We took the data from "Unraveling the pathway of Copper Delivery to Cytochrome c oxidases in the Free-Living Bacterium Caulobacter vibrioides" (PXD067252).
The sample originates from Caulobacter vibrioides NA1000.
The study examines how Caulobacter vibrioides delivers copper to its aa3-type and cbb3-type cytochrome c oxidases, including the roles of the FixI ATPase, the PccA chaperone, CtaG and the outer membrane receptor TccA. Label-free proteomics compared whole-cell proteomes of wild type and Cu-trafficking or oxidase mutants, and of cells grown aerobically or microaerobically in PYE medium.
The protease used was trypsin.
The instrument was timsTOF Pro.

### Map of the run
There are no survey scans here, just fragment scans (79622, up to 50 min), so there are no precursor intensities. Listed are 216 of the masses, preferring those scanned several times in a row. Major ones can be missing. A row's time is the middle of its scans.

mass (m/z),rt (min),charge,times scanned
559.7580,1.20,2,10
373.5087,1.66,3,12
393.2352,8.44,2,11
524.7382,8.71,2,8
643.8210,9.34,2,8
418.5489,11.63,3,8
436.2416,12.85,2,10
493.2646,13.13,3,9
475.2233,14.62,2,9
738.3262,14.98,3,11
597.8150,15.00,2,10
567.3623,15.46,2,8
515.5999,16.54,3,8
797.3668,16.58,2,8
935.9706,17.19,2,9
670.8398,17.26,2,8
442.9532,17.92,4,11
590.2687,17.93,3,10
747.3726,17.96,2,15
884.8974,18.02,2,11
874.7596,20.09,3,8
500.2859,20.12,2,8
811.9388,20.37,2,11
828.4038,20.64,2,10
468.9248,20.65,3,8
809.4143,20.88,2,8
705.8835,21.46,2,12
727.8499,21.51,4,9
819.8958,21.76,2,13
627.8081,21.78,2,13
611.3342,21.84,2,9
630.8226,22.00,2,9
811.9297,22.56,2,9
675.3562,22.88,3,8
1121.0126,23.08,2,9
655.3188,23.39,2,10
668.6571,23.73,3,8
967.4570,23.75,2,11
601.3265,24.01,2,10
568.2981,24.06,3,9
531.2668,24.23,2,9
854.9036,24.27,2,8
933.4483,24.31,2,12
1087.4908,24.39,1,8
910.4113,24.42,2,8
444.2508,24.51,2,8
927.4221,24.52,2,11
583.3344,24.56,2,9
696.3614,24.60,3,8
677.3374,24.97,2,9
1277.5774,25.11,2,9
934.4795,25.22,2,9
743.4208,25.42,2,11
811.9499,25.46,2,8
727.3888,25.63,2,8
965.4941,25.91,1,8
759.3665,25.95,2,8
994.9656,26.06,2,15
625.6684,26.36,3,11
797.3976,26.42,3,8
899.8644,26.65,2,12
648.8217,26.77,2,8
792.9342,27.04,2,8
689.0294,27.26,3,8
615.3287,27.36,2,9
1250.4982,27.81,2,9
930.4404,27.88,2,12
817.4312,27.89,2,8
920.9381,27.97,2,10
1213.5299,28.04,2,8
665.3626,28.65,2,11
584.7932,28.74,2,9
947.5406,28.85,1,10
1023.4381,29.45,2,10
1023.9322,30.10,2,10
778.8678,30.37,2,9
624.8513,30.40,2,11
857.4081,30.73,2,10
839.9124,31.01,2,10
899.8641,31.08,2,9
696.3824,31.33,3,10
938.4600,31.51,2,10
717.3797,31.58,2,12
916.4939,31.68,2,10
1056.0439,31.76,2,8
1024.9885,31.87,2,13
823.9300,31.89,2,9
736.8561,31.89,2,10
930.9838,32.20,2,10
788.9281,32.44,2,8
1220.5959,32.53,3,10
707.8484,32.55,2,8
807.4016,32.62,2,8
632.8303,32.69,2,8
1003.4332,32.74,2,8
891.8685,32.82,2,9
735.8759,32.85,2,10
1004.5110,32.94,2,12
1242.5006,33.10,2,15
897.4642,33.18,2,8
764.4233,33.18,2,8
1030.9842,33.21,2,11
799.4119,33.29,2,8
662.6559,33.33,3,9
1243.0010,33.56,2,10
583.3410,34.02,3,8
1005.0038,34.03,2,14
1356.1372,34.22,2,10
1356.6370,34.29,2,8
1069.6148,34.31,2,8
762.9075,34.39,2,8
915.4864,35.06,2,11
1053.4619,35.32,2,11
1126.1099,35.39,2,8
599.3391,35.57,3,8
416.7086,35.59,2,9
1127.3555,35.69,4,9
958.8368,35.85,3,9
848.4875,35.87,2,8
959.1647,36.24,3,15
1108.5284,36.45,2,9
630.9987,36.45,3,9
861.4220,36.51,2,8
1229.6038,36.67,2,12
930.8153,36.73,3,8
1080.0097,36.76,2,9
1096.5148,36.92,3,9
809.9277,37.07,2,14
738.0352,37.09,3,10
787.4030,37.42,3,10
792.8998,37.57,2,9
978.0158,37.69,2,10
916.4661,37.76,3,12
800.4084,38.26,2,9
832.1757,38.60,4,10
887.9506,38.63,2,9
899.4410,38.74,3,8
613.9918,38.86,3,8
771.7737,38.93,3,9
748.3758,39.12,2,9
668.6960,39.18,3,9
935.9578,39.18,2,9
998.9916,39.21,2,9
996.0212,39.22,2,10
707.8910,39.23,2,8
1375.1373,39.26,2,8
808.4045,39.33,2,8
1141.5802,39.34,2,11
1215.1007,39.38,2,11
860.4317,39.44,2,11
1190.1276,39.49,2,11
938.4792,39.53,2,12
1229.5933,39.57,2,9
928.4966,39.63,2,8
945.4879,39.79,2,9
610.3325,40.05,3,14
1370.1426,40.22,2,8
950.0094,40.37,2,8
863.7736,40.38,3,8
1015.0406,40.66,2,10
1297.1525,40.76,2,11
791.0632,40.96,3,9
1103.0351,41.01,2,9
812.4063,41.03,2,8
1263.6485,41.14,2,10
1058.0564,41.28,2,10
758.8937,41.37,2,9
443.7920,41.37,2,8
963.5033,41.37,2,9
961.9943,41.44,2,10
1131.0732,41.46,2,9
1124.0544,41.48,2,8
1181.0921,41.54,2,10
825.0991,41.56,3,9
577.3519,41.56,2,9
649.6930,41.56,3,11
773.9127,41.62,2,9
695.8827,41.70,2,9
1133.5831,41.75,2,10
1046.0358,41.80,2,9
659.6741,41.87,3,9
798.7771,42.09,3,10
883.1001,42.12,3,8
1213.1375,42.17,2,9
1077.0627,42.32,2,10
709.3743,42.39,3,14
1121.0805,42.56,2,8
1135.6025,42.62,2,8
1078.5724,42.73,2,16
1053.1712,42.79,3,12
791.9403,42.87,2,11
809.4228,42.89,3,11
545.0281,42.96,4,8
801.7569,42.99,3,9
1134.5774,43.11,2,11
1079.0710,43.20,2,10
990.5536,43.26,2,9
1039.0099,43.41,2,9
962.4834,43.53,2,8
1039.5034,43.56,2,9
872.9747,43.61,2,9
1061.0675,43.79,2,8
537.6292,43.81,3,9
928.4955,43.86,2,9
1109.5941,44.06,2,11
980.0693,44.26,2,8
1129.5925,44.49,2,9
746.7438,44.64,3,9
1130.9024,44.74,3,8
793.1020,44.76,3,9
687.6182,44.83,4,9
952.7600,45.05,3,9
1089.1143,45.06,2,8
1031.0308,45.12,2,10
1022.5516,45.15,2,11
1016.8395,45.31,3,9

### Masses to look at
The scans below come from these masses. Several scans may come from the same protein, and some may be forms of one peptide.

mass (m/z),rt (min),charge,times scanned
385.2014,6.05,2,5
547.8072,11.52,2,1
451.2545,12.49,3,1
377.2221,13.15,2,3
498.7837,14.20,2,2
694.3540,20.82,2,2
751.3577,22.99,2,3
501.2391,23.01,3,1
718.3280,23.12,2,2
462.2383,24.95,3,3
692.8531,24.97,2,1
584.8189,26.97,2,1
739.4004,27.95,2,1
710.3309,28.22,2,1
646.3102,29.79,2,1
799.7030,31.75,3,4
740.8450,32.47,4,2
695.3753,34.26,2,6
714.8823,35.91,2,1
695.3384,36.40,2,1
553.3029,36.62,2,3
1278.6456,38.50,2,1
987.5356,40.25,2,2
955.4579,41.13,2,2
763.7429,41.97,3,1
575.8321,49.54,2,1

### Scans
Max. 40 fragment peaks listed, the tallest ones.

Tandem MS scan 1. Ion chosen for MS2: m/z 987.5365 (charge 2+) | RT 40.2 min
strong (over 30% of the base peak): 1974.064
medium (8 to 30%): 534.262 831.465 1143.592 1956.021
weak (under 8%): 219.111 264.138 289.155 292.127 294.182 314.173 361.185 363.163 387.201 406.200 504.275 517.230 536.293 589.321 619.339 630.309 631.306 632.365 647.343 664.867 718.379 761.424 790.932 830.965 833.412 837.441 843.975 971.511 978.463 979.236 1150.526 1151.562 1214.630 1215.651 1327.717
Fragment annotation: 1143.592 [y10], 1214.630 [y11 +A], 1327.717 [y12 +L], 292.127 [b2 +QY], 534.262 [b4 +IE], 647.343 [b5 +I], 831.465 [b7 +LA], 387.201 [b3-18], 517.230 [b4-17], 630.309 [b5-17], 264.138 [a2], 619.339 [a5]
Call: QYIEILAPITVEEGDKR (probable)

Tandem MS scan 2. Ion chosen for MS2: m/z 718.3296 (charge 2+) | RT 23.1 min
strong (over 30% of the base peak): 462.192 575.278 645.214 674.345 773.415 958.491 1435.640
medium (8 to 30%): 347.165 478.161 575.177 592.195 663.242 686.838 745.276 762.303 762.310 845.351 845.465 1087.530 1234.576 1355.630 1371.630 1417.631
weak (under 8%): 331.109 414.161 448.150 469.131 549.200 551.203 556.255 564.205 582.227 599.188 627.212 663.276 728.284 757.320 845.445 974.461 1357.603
Fragment annotation: 347.165 [y3 +GDR], 462.192 [y4 +D], 575.278 [y5 +I], 674.345 [y6 +V], 773.415 [y7 +V], 958.491 [y9 +NA], 1087.530 [y10 +E], 1234.576 [y11 +M(ox)], 478.161 [b5], 592.195 [b6 +N], 663.242 [b7 +A], 762.310 [b8 +V], 974.461 [b10 +VI], 331.109 [b4-18], 414.161 [b5-64], 575.177 [b6-17], 745.276 [b8-17], 564.205 [a6], 1435.640 [parent]
Call: GGSM(ox)ENAVVIDGDR (confident)

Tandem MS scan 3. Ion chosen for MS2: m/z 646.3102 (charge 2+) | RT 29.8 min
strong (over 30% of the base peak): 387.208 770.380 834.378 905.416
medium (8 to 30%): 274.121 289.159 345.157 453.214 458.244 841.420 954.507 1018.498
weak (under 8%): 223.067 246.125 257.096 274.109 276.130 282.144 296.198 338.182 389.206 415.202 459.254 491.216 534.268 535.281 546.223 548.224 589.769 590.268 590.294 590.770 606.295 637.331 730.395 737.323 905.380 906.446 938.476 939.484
Fragment annotation: 289.159 [y2 +NR], 491.216 [y4 +SD], 590.294 [y5 +V], 737.323 [y6 +M(ox)], 834.378 [y7 +P], 905.416 [y8 +A], 453.214 [y8(2+)], 1018.498 [y9 +L], 589.769 [y10(2+) +C(cam)], 274.121 [b2 +LC(cam)], 387.208 [b3 +L], 458.244 [b4 +A], 770.380 [y7-64], 841.420 [y8-64], 954.507 [y9-64], 246.125 [a2], 345.157 [int. C(cam)LA], 415.202 [int. APM(ox)V], 546.223 [int. PM(ox)VSD], 590.268 [y10(2+) 13C], 590.770 [y10(2+) 13C2]
Call: LC(cam)LAPM(ox)VSDNR (confident)

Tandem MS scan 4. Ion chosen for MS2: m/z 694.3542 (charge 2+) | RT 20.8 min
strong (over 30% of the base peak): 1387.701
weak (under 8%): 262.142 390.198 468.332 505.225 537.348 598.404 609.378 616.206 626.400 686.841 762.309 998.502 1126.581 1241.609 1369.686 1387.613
Fragment annotation: 262.142 [y2 +DK], 390.198 [y4 +GA], 505.225 [y5 +D], 762.309 [y7 +PC(cam)], 468.332 [b4], 626.400 [b6 +SA], 998.502 [b9 +PC(cam)D], 1126.581 [b11 +GA], 1241.609 [b12 +D], 537.348 [b5-18], 609.378 [b6-17], 598.404 [a6], 1387.701 [parent]
Call: RVLVSAPC(cam)DGADK (confident)

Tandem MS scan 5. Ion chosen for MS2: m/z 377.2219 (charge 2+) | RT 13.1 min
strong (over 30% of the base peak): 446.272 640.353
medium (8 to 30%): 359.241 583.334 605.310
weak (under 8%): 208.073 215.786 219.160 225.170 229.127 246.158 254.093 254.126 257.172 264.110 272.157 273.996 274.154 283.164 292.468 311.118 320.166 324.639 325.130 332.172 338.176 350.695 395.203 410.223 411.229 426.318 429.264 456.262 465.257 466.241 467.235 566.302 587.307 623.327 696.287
Fragment annotation: 246.158 [y2 +AR], 359.241 [y3 +L], 446.272 [y4 +S], 583.334 [y5 +H], 640.353 [y6 +G], 395.203 [b4], 229.127 [y2-17], 566.302 [y5-17], 283.164 [y5-18(2+)], 623.327 [y6-17]
Call: LGHSLAR (confident)

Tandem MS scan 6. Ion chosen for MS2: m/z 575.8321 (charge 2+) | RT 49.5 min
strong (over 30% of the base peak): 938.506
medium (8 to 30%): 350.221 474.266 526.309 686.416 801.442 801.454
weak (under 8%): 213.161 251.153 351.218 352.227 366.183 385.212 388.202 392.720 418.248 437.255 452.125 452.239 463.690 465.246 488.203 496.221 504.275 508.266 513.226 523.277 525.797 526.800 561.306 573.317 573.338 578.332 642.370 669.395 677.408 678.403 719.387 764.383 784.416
Fragment annotation: 474.266 [y4], 573.338 [y5 +V], 686.416 [y6 +L], 801.442 [y7 +D], 938.506 [y8 +H], 526.309 [y9(2+) +I], 213.161 [b2 +VI], 350.221 [b3 +H], 465.246 [b4 +D], 578.332 [b5 +L], 677.408 [b6 +V], 669.395 [y6-17], 784.416 [y7-17], 392.720 [y7-17(2+)], 437.255 [a4], 251.153 [int. IH], 385.212 [int. DLVG]
Call: VIHDLVGIER (confident)

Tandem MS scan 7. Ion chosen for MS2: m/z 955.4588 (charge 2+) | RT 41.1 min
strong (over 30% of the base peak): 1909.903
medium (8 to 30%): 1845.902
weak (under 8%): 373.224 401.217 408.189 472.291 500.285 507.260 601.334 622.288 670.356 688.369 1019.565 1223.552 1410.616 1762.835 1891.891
Fragment annotation: 408.189 [y4], 507.260 [y5 +V], 622.288 [y6 +D], 1410.616 [y13], 1762.835 [y17], 401.217 [b4], 500.285 [b5 +V], 601.334 [b6 +T], 688.369 [b7 +S], 670.356 [b7-18], 373.224 [a4], 472.291 [a5], 1909.903 [parent]
Call: FPGVVTSGEDWIDVGM(ox)GK (probable)

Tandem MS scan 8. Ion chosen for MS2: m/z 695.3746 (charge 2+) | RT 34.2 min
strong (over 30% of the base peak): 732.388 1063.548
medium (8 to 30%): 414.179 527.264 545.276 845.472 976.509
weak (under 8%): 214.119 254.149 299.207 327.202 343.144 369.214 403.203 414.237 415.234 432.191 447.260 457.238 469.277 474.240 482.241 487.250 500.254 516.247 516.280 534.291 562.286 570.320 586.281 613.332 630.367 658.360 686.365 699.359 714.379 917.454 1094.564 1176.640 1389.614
Fragment annotation: 447.260 [y5], 534.291 [y6 +S], 732.388 [y8 +PT], 845.472 [y9 +I], 976.509 [y10 +M], 1063.548 [y11 +S], 1176.640 [y12 +L], 214.119 [b3 +AAA], 327.202 [b4 +L], 414.237 [b5 +S], 545.276 [b6 +M], 658.360 [b7 +I], 516.280 [y6-18], 714.379 [y8-18], 527.264 [b6-18], 299.207 [a4], 630.367 [a7], 686.365 [parent-18(2+)], 403.203 [int. ALSM]
Call: AAALSMIPTSTGAAK (confident)

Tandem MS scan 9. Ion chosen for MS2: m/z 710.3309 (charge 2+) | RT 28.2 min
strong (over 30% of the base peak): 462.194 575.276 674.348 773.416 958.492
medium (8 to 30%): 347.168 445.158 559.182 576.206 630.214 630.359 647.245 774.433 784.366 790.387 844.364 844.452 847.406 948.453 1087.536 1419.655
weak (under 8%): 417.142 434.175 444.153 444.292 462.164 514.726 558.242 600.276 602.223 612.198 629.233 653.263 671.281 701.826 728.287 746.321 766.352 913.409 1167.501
Compared with scan 2, this peptide measures about 16.00 Da lighter. The peaks in common include scan 2's y3, y4, y5, y6, y7, y9 and y10. Moved by the same mass: scan 2's b5 to 462.164, b6 to 576.206, b7 to 647.245, b8 to 746.321.
Fragment annotation: 347.168 [y3 +GDR], 462.194 [y4 +D], 575.276 [y5 +I], 674.348 [y6 +V], 773.416 [y7 +V], 844.452 [y8 +A], 958.492 [y9 +N], 1087.536 [y10 +E], 462.164 [b5], 576.206 [b6 +N], 647.245 [b7 +A], 746.321 [b8 +V], 558.242 [y5-17], 444.153 [b5-18], 559.182 [b6-17], 629.233 [b7-18], 630.214 [b7-17], 701.826 [parent-17(2+)], 1419.655 [parent]
Call: GGSMENAVVIDGDR (confident)

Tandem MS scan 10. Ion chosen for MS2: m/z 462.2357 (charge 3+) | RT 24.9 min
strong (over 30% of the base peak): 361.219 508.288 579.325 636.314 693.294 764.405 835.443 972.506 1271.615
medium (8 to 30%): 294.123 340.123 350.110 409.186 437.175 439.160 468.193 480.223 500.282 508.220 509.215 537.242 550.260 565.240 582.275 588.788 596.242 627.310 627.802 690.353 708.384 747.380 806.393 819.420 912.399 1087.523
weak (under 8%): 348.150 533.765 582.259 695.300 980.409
Fragment annotation: 361.219 [y3 +SVR], 508.288 [y4 +F], 579.325 [y5 +A], 764.405 [y7 +GQ], 835.443 [y8 +A], 972.506 [y9 +H], 1087.523 [y10 +D], 1271.615 [y12 +PS], 636.314 [y12(2+)], 550.260 [b5], 690.353 [y6-17], 747.380 [y7-17], 627.310 [y12-18(2+)], 627.802 [y12-17(2+)], 340.123 [int. SDH], 437.175 [int. PSDH], 565.240 [int. PSDHAG]
Call: LPSDHAGQAFSVR (confident)

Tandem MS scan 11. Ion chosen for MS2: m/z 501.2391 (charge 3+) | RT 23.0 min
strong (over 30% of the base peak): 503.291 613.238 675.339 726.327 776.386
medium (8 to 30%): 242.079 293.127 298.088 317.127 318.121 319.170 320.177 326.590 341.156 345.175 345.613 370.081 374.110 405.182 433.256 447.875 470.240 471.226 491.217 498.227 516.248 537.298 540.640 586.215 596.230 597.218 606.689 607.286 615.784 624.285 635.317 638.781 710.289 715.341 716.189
Fragment annotation: 319.170 [y3 +GSR], 503.291 [y5 +AL], 675.339 [y7 +GD], 776.386 [y8 +T], 613.238 [b5], 726.327 [b6 +L], 516.248 [y10-18(2+)], 624.285 [y12-18(2+)], 405.182 [b7-18(2+)]
Call: VHSEC(cam)LTGDALGSR (probable)

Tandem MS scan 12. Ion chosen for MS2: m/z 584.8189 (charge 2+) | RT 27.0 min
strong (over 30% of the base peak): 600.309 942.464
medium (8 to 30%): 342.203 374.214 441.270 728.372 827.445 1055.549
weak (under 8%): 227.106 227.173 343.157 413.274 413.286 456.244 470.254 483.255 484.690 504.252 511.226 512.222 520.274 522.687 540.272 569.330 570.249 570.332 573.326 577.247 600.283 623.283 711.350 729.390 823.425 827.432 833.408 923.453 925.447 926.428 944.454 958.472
Fragment annotation: 374.214 [y4], 600.309 [y6 +PE], 728.372 [y7 +Q], 827.432 [y8 +V], 942.464 [y9 +D], 1055.549 [y10 +L], 227.173 [b2 +IL], 342.203 [b3 +D], 441.270 [b4 +V], 569.330 [b5 +Q], 711.350 [y7-17], 925.447 [y9-17], 413.274 [a4], 456.244 [int. LDVQ]
Call: ILDVQPEAGAR (confident)

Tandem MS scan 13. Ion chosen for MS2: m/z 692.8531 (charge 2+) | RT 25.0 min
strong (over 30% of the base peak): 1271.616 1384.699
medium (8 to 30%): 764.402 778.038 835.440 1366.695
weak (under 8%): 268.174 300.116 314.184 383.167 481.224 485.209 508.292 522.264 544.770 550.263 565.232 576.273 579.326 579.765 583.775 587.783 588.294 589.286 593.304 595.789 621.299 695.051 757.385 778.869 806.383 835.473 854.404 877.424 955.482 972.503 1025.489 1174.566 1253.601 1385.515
Same neutral mass as scan 10, in a different charge state and at about the same time. Shared peaks include that scan's b5, y4, y5, y7, y8, y9 and y12.
Fragment annotation: 508.292 [y4], 579.326 [y5 +A], 764.402 [y7 +GQ], 835.440 [y8 +A], 972.503 [y9 +H], 1174.566 [y11 +SD], 587.783 [y11(2+)], 1271.616 [y12 +P], 550.263 [b5], 621.299 [b6 +A], 806.383 [b8 +GQ], 877.424 [b9 +A], 955.482 [y9-17], 1253.601 [y12-18], 593.304 [a6], 1384.699 [parent]
Call: LPSDHAGQAFSVR (confident)

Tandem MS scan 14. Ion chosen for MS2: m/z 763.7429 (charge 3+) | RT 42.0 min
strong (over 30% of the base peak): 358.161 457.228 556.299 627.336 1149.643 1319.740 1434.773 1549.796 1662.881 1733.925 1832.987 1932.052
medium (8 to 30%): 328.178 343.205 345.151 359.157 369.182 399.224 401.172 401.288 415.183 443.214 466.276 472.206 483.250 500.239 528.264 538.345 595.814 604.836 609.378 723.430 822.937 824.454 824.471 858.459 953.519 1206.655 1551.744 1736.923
Fragment annotation: 401.288 [y3 +LLR], 538.345 [y4 +H], 609.378 [y5 +A], 723.430 [y6 +N], 824.471 [y7 +T], 953.519 [y8 +E], 1149.643 [y10 +PV], 1206.655 [y11 +G], 1319.740 [y12 +L], 1434.773 [y13 +D], 1549.796 [y14 +N(deam)], 1662.881 [y15 +I], 1733.925 [y16 +A], 1832.987 [y17 +V], 1932.052 [y18 +V], 358.161 [b3 +DIE], 457.228 [b4 +V], 556.299 [b5 +V], 627.336 [b6 +A], 822.937 [y15-18(2+)], 858.459 [y16-18(2+)], 399.224 [int. EVVA], 415.183 [int. AIN(deam)D]
Call: DIEVVAIN(deam)DLGPVETNAHLLR (probable)

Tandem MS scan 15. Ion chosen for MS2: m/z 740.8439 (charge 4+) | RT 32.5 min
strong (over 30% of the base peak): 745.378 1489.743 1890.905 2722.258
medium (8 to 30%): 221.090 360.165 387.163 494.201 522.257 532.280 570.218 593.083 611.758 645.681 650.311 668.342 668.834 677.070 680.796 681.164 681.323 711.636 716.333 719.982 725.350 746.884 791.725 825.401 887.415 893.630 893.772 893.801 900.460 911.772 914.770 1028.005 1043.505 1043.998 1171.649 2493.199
Fragment annotation: 532.280 [y8(2+)], 1489.743 [y12], 745.378 [y12(2+)], 1890.905 [y16], 221.090 [b2 +GY], 570.218 [b5 +M(ox)TT], 2722.258 [y23-18]
Call: GYM(ox)TTIHSYTGDQPTLDTMHKDLYR (possible)

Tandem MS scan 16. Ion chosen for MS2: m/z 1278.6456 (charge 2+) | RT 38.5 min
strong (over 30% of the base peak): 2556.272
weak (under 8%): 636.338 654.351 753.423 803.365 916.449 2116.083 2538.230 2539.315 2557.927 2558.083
Fragment annotation: 803.365 [y7], 916.449 [y8 +I], 654.351 [b7], 753.423 [b8 +V], 636.338 [b7-18], 2556.272 [parent]
Call: VPVTADAVC(cam)QTQLGTVINNADDVR (possible)

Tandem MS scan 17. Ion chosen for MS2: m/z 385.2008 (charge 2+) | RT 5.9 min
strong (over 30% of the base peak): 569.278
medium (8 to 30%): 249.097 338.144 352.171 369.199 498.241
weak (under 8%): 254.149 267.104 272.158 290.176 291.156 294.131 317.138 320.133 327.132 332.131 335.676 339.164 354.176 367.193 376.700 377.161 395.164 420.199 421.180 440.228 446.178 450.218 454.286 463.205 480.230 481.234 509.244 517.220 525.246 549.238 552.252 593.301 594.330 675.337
Fragment annotation: 369.199 [y3 +HGR], 498.241 [y4 +E], 569.278 [y5 +A], 272.158 [b3 +SIA], 352.171 [y3-17], 480.230 [y4-18], 552.252 [y5-17], 254.149 [b3-18], 320.133 [int. AEH-18], 338.144 [int. AEH]
Call: SIAEHGR (confident)

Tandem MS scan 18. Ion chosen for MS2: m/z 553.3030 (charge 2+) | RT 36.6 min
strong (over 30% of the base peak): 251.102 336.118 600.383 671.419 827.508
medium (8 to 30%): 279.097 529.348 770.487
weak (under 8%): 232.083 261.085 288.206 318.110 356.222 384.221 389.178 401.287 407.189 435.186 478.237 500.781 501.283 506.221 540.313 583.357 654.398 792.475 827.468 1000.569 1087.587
Fragment annotation: 288.206 [y2 +LR], 401.287 [y3 +I], 529.348 [y4 +Q], 600.383 [y5 +A], 671.419 [y6 +A], 770.487 [y7 +V], 827.508 [y8 +G], 279.097 [b2 +DY], 336.118 [b3 +G], 435.186 [b4 +V], 506.221 [b5 +A], 583.357 [y5-17], 654.398 [y6-17], 261.085 [b2-18], 318.110 [b3-18], 251.102 [a2], 407.189 [a4], 384.221 [int. AAQI]
Call: DYGVAAQILR (confident)

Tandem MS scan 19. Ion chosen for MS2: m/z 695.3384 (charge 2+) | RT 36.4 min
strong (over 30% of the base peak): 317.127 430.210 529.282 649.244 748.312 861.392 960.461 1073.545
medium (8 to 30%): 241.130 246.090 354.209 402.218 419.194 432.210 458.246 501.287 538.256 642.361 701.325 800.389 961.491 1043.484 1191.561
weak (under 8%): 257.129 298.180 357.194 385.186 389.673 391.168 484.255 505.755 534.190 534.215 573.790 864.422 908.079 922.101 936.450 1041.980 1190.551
Fragment annotation: 419.194 [y3 +EDR], 534.215 [y4 +D], 649.244 [y5 +D], 748.312 [y6 +V], 861.392 [y7 +L], 960.461 [y8 +V], 1073.545 [y9 +I], 317.127 [b4], 430.210 [b5 +I], 529.282 [b6 +V], 642.361 [b7 +L], 402.218 [a5], 501.287 [a6], 246.090 [int. GGM]
Call: AGGMIVLVDDEDR (confident)

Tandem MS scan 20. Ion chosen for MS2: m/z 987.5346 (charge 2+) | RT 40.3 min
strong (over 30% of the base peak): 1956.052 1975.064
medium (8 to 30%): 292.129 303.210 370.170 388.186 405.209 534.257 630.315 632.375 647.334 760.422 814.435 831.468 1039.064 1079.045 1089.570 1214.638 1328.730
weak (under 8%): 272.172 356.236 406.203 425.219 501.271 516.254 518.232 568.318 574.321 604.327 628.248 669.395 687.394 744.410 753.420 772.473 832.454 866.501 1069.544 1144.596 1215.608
Same precursor as scan 1 and at about the same time. Shared peaks include scan 1's b2, b4, b5, b7 and y11.
Fragment annotation: 303.210 [y2 +KR], 1214.638 [y11], 292.129 [b2 +QY], 405.209 [b3 +I], 534.257 [b4 +E], 647.334 [b5 +I], 760.422 [b6 +L], 831.468 [b7 +A], 388.186 [b3-17], 516.254 [b4-18], 630.315 [b5-17], 814.435 [b7-17]
Call: QYIEILAPITVEEGDKR (probable)

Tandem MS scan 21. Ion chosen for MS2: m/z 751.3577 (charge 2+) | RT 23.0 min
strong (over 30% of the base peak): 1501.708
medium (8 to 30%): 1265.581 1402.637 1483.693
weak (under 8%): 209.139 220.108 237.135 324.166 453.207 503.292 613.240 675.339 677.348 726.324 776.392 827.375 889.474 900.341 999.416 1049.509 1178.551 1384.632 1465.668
Same neutral mass as scan 11, at another charge and at about the same time. Shared peaks include that scan's b5, b6, y5, y7 and y8.
Fragment annotation: 503.292 [y5], 675.339 [y7 +GD], 776.392 [y8 +T], 889.474 [y9 +L], 1049.509 [y10 +C(cam)], 1178.551 [y11 +E], 1265.581 [y12 +S], 1402.637 [y13 +H], 237.135 [b2 +VH], 324.166 [b3 +S], 453.207 [b4 +E], 613.240 [b5 +C(cam)], 726.324 [b6 +L], 827.375 [b7 +T], 999.416 [b9 +GD], 1384.632 [y13-18], 209.139 [a2], 1501.708 [parent]
Call: VHSEC(cam)LTGDALGSR (confident)

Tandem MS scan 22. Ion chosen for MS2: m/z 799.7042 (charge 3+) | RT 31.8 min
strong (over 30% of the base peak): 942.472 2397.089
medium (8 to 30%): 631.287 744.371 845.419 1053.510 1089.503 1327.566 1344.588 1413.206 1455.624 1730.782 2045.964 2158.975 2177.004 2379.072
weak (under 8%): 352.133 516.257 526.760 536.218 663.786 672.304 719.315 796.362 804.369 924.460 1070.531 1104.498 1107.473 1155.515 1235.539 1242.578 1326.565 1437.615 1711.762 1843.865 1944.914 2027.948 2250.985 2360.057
Fragment annotation: 516.257 [y4], 631.287 [y5 +D], 744.371 [y6 +L], 845.419 [y7 +T], 942.472 [y8 +P], 1070.531 [y9 +Q], 1242.578 [y11 +GD], 1730.782 [y15], 1843.865 [y16 +I], 1944.914 [y17 +T], 2045.964 [y18 +T], 2177.004 [y19 +M], 352.133 [b3 +GYM], 804.369 [b7], 1155.515 [b10 +SYT], 1327.566 [b12 +GD], 1455.624 [b13 +Q], 2250.985 [b20], 924.460 [y8-18], 1053.510 [y9-17], 526.760 [y9-18(2+)], 2027.948 [y18-18], 2158.975 [y19-18], 536.218 [b5-18], 1437.615 [b13-18], 719.315 [b13-18(2+)], 2397.089 [parent]
Call: GYMTTIHSYTGDQPTLDTMHK (confident)

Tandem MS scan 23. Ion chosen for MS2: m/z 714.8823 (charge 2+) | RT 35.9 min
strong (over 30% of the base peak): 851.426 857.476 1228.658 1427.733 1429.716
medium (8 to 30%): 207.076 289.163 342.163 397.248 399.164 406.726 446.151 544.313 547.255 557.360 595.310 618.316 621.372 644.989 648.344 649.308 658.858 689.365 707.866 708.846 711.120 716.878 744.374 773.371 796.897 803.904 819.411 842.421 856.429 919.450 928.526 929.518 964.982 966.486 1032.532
Fragment annotation: 618.316 [y5], 689.365 [y6 +A], 919.450 [y8 +TE], 1032.532 [y9 +L], 1228.658 [y11 +PV], 397.248 [b4]
Call: LSPVLTEASQLDR (probable)

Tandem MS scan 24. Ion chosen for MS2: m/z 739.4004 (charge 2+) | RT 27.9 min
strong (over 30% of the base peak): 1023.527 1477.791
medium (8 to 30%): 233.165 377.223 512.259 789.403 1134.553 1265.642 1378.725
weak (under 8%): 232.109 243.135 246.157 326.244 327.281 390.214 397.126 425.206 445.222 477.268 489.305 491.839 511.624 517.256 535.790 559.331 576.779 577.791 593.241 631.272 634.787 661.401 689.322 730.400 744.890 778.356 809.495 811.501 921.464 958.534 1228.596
Fragment annotation: 246.157 [y2 +AR], 789.403 [y7], 1023.527 [y9 +PH], 512.259 [y9(2+)], 576.779 [y10(2+) +E], 1265.642 [y11 +I], 1378.725 [y12 +L], 326.244 [b3 +VLI], 1134.553 [y10-18], 730.400 [parent-18(2+)], 1477.791 [parent], 243.135 [int. IE]
Call: VLIEPHC(cam)AQLAAR (confident)

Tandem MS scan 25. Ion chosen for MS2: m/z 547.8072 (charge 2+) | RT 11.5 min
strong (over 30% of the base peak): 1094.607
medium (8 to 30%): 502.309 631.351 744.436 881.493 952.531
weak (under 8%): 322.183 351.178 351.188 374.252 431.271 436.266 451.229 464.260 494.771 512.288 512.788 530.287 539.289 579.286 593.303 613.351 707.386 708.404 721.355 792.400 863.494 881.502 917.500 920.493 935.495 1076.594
Fragment annotation: 374.252 [y3 +AKR], 431.271 [y4 +G], 502.309 [y5 +A], 631.351 [y6 +E], 744.436 [y7 +L], 881.493 [y8 +H], 952.531 [y9 +A], 512.288 [y10(2+) +A], 351.178 [b4], 464.260 [b5 +L], 593.303 [b6 +E], 721.355 [b8 +AG], 792.400 [b9 +A], 920.493 [b10 +K], 436.266 [a5], 539.289 [parent-17(2+)], 1094.607 [parent], 451.229 [int. AHLE]
Call: AAAHLEAGAKR (confident)

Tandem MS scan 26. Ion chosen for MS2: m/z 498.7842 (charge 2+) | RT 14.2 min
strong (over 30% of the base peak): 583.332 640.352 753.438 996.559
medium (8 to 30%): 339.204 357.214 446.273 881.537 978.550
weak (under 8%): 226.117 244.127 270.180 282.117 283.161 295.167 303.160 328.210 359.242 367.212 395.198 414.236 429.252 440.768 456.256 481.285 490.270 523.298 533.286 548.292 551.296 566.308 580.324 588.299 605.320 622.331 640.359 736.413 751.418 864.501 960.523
Compared with scan 5, the neutral mass is about 243.12 Da heavier. The peaks in common include scan 5's y3, y4, y5 and y6.
Fragment annotation: 359.242 [y3 +LAR], 446.273 [y4 +S], 583.332 [y5 +H], 640.352 [y6 +G], 753.438 [y7 +L], 881.537 [y8 +K], 244.127 [b2 +DK], 357.214 [b3 +L], 414.236 [b4 +G], 551.296 [b5 +H], 751.418 [b7 +SL], 429.252 [y4-17], 566.308 [y5-17], 283.161 [y5-18(2+)], 736.413 [y7-17], 864.501 [y8-17], 226.117 [b2-18], 339.204 [b3-18], 533.286 [b5-18], 523.298 [a5], 490.270 [parent-17(2+)], 996.559 [parent]
Call: DKLGHSLAR (confident)

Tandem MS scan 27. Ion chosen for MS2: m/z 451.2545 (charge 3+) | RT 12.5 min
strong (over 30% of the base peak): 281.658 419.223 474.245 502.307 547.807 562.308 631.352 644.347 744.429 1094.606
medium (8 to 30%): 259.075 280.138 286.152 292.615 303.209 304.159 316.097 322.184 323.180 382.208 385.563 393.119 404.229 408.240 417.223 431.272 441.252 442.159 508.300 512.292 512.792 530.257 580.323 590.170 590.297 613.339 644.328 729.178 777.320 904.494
Compared with scan 25, this peptide measures about 257.14 Da heavier. The peaks in common include scan 25's y4, y5, y6, y7 and y10(2+).
Fragment annotation: 303.209 [y2 +KR], 431.272 [y4 +GA], 502.307 [y5 +A], 631.352 [y6 +E], 744.429 [y7 +L], 441.252 [y8(2+) +H], 512.292 [y10(2+) +AA], 1094.606 [y11 +A], 547.807 [y11(2+)], 408.240 [y12(3+) +K], 613.339 [y6-18], 382.208 [b4-18], 590.297 [b6-18], 580.323 [b12-18(2+)], 280.138 [int. AAH], 512.792 [y10(2+) 13C]
Call: EKAAAHLEAGAKR (confident)

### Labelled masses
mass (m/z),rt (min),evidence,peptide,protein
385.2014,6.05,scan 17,SIAEHGR,Glyceraldehyde 3-phosphate dehydrogenase (A0A0H3CEP3)
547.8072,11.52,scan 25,AAAHLEAGAKR,Glyceraldehyde 3-phosphate dehydrogenase (A0A0H3CEP3)
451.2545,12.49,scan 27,EKAAAHLEAGAKR,Glyceraldehyde 3-phosphate dehydrogenase (A0A0H3CEP3)
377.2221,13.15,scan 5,LGHSLAR,ribA
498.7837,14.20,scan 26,DKLGHSLAR,ribA
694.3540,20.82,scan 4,RVLVSAPC(cam)DGADK,Glyceraldehyde 3-phosphate dehydrogenase (A0A0H3CEP3)
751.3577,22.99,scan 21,VHSEC(cam)LTGDALGSR,ribA
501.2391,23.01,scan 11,VHSEC(cam)LTGDALGSR,ribA
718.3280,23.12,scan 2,GGSM(ox)ENAVVIDGDR,lpxC
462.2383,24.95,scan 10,LPSDHAGQAFSVR,ribA
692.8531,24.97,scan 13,LPSDHAGQAFSVR,ribA
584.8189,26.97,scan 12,ILDVQPEAGAR,GntR-family transcriptional regulator (A0A0H3CAL5)
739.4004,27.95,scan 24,VLIEPHC(cam)AQLAAR,GntR-family transcriptional regulator (A0A0H3CAL5)
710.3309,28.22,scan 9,GGSMENAVVIDGDR,lpxC
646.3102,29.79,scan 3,LC(cam)LAPM(ox)VSDNR,ribA
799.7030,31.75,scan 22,GYMTTIHSYTGDQPTLDTMHK,Glyceraldehyde 3-phosphate dehydrogenase (A0A0H3CEP3)
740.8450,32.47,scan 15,GYM(ox)TTIHSYTGDQPTLDTMHKDLYR (uncertain),"Glyceraldehyde 3-phosphate dehydrogenase (A0A0H3CEP3), if the peptide is right"
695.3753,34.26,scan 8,AAALSMIPTSTGAAK,Glyceraldehyde 3-phosphate dehydrogenase (A0A0H3CEP3)
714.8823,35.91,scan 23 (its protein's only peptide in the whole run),LSPVLTEASQLDR,Uncharacterized protein (A0A0H3CA41) (rests on one peptide)
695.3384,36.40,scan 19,AGGMIVLVDDEDR,ribA
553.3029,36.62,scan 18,DYGVAAQILR,ribA
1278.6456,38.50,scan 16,VPVTADAVC(cam)QTQLGTVINNADDVR (uncertain),"lpxC, if the peptide is right"
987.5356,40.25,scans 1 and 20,QYIEILAPITVEEGDKR,lpxC
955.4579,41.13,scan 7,FPGVVTSGEDWIDVGM(ox)GK,Glyceraldehyde 3-phosphate dehydrogenase (A0A0H3CEP3)
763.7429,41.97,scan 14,DIEVVAIN(deam)DLGPVETNAHLLR,Glyceraldehyde 3-phosphate dehydrogenase (A0A0H3CEP3)
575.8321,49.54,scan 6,VIHDLVGIER,Glyceraldehyde 3-phosphate dehydrogenase (A0A0H3CEP3)

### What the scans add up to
- Scans 1, 2, 9 and 20: 2 peptides of UDP-3-O-acyl-N-acetylglucosamine deacetylase (lpxC, A0A0H3C9F2). These scans cover residues 133-149 and 212-225 of its 298 residues. Scan 16 may belong here too.
- Scans 3, 5, 10, 11, 13, 18, 19, 21 and 26: 7 peptides of Multifunctional fusion protein (ribA, A0A0H3C6U2). These scans cover residues 13-25, 66-76, 212-224, 251-264, 331-340 and 390-398 of its 400 residues.
- Scans 4, 6, 7, 8, 14, 17, 22, 25 and 27: 9 peptides of Glyceraldehyde 3-phosphate dehydrogenase (CCNA_03358, A0A0H3CEP3). These scans cover residues 20-26, 28-48, 56-73, 106-130, 164-194 and 201-215 of its 335 residues. Scan 15 may belong here too.
- Scans 12 and 24: 2 peptides of GntR-family transcriptional regulator (CCNA_02744, A0A0H3CAL5). These scans cover residues 110-122 and 227-237 of its 238 residues.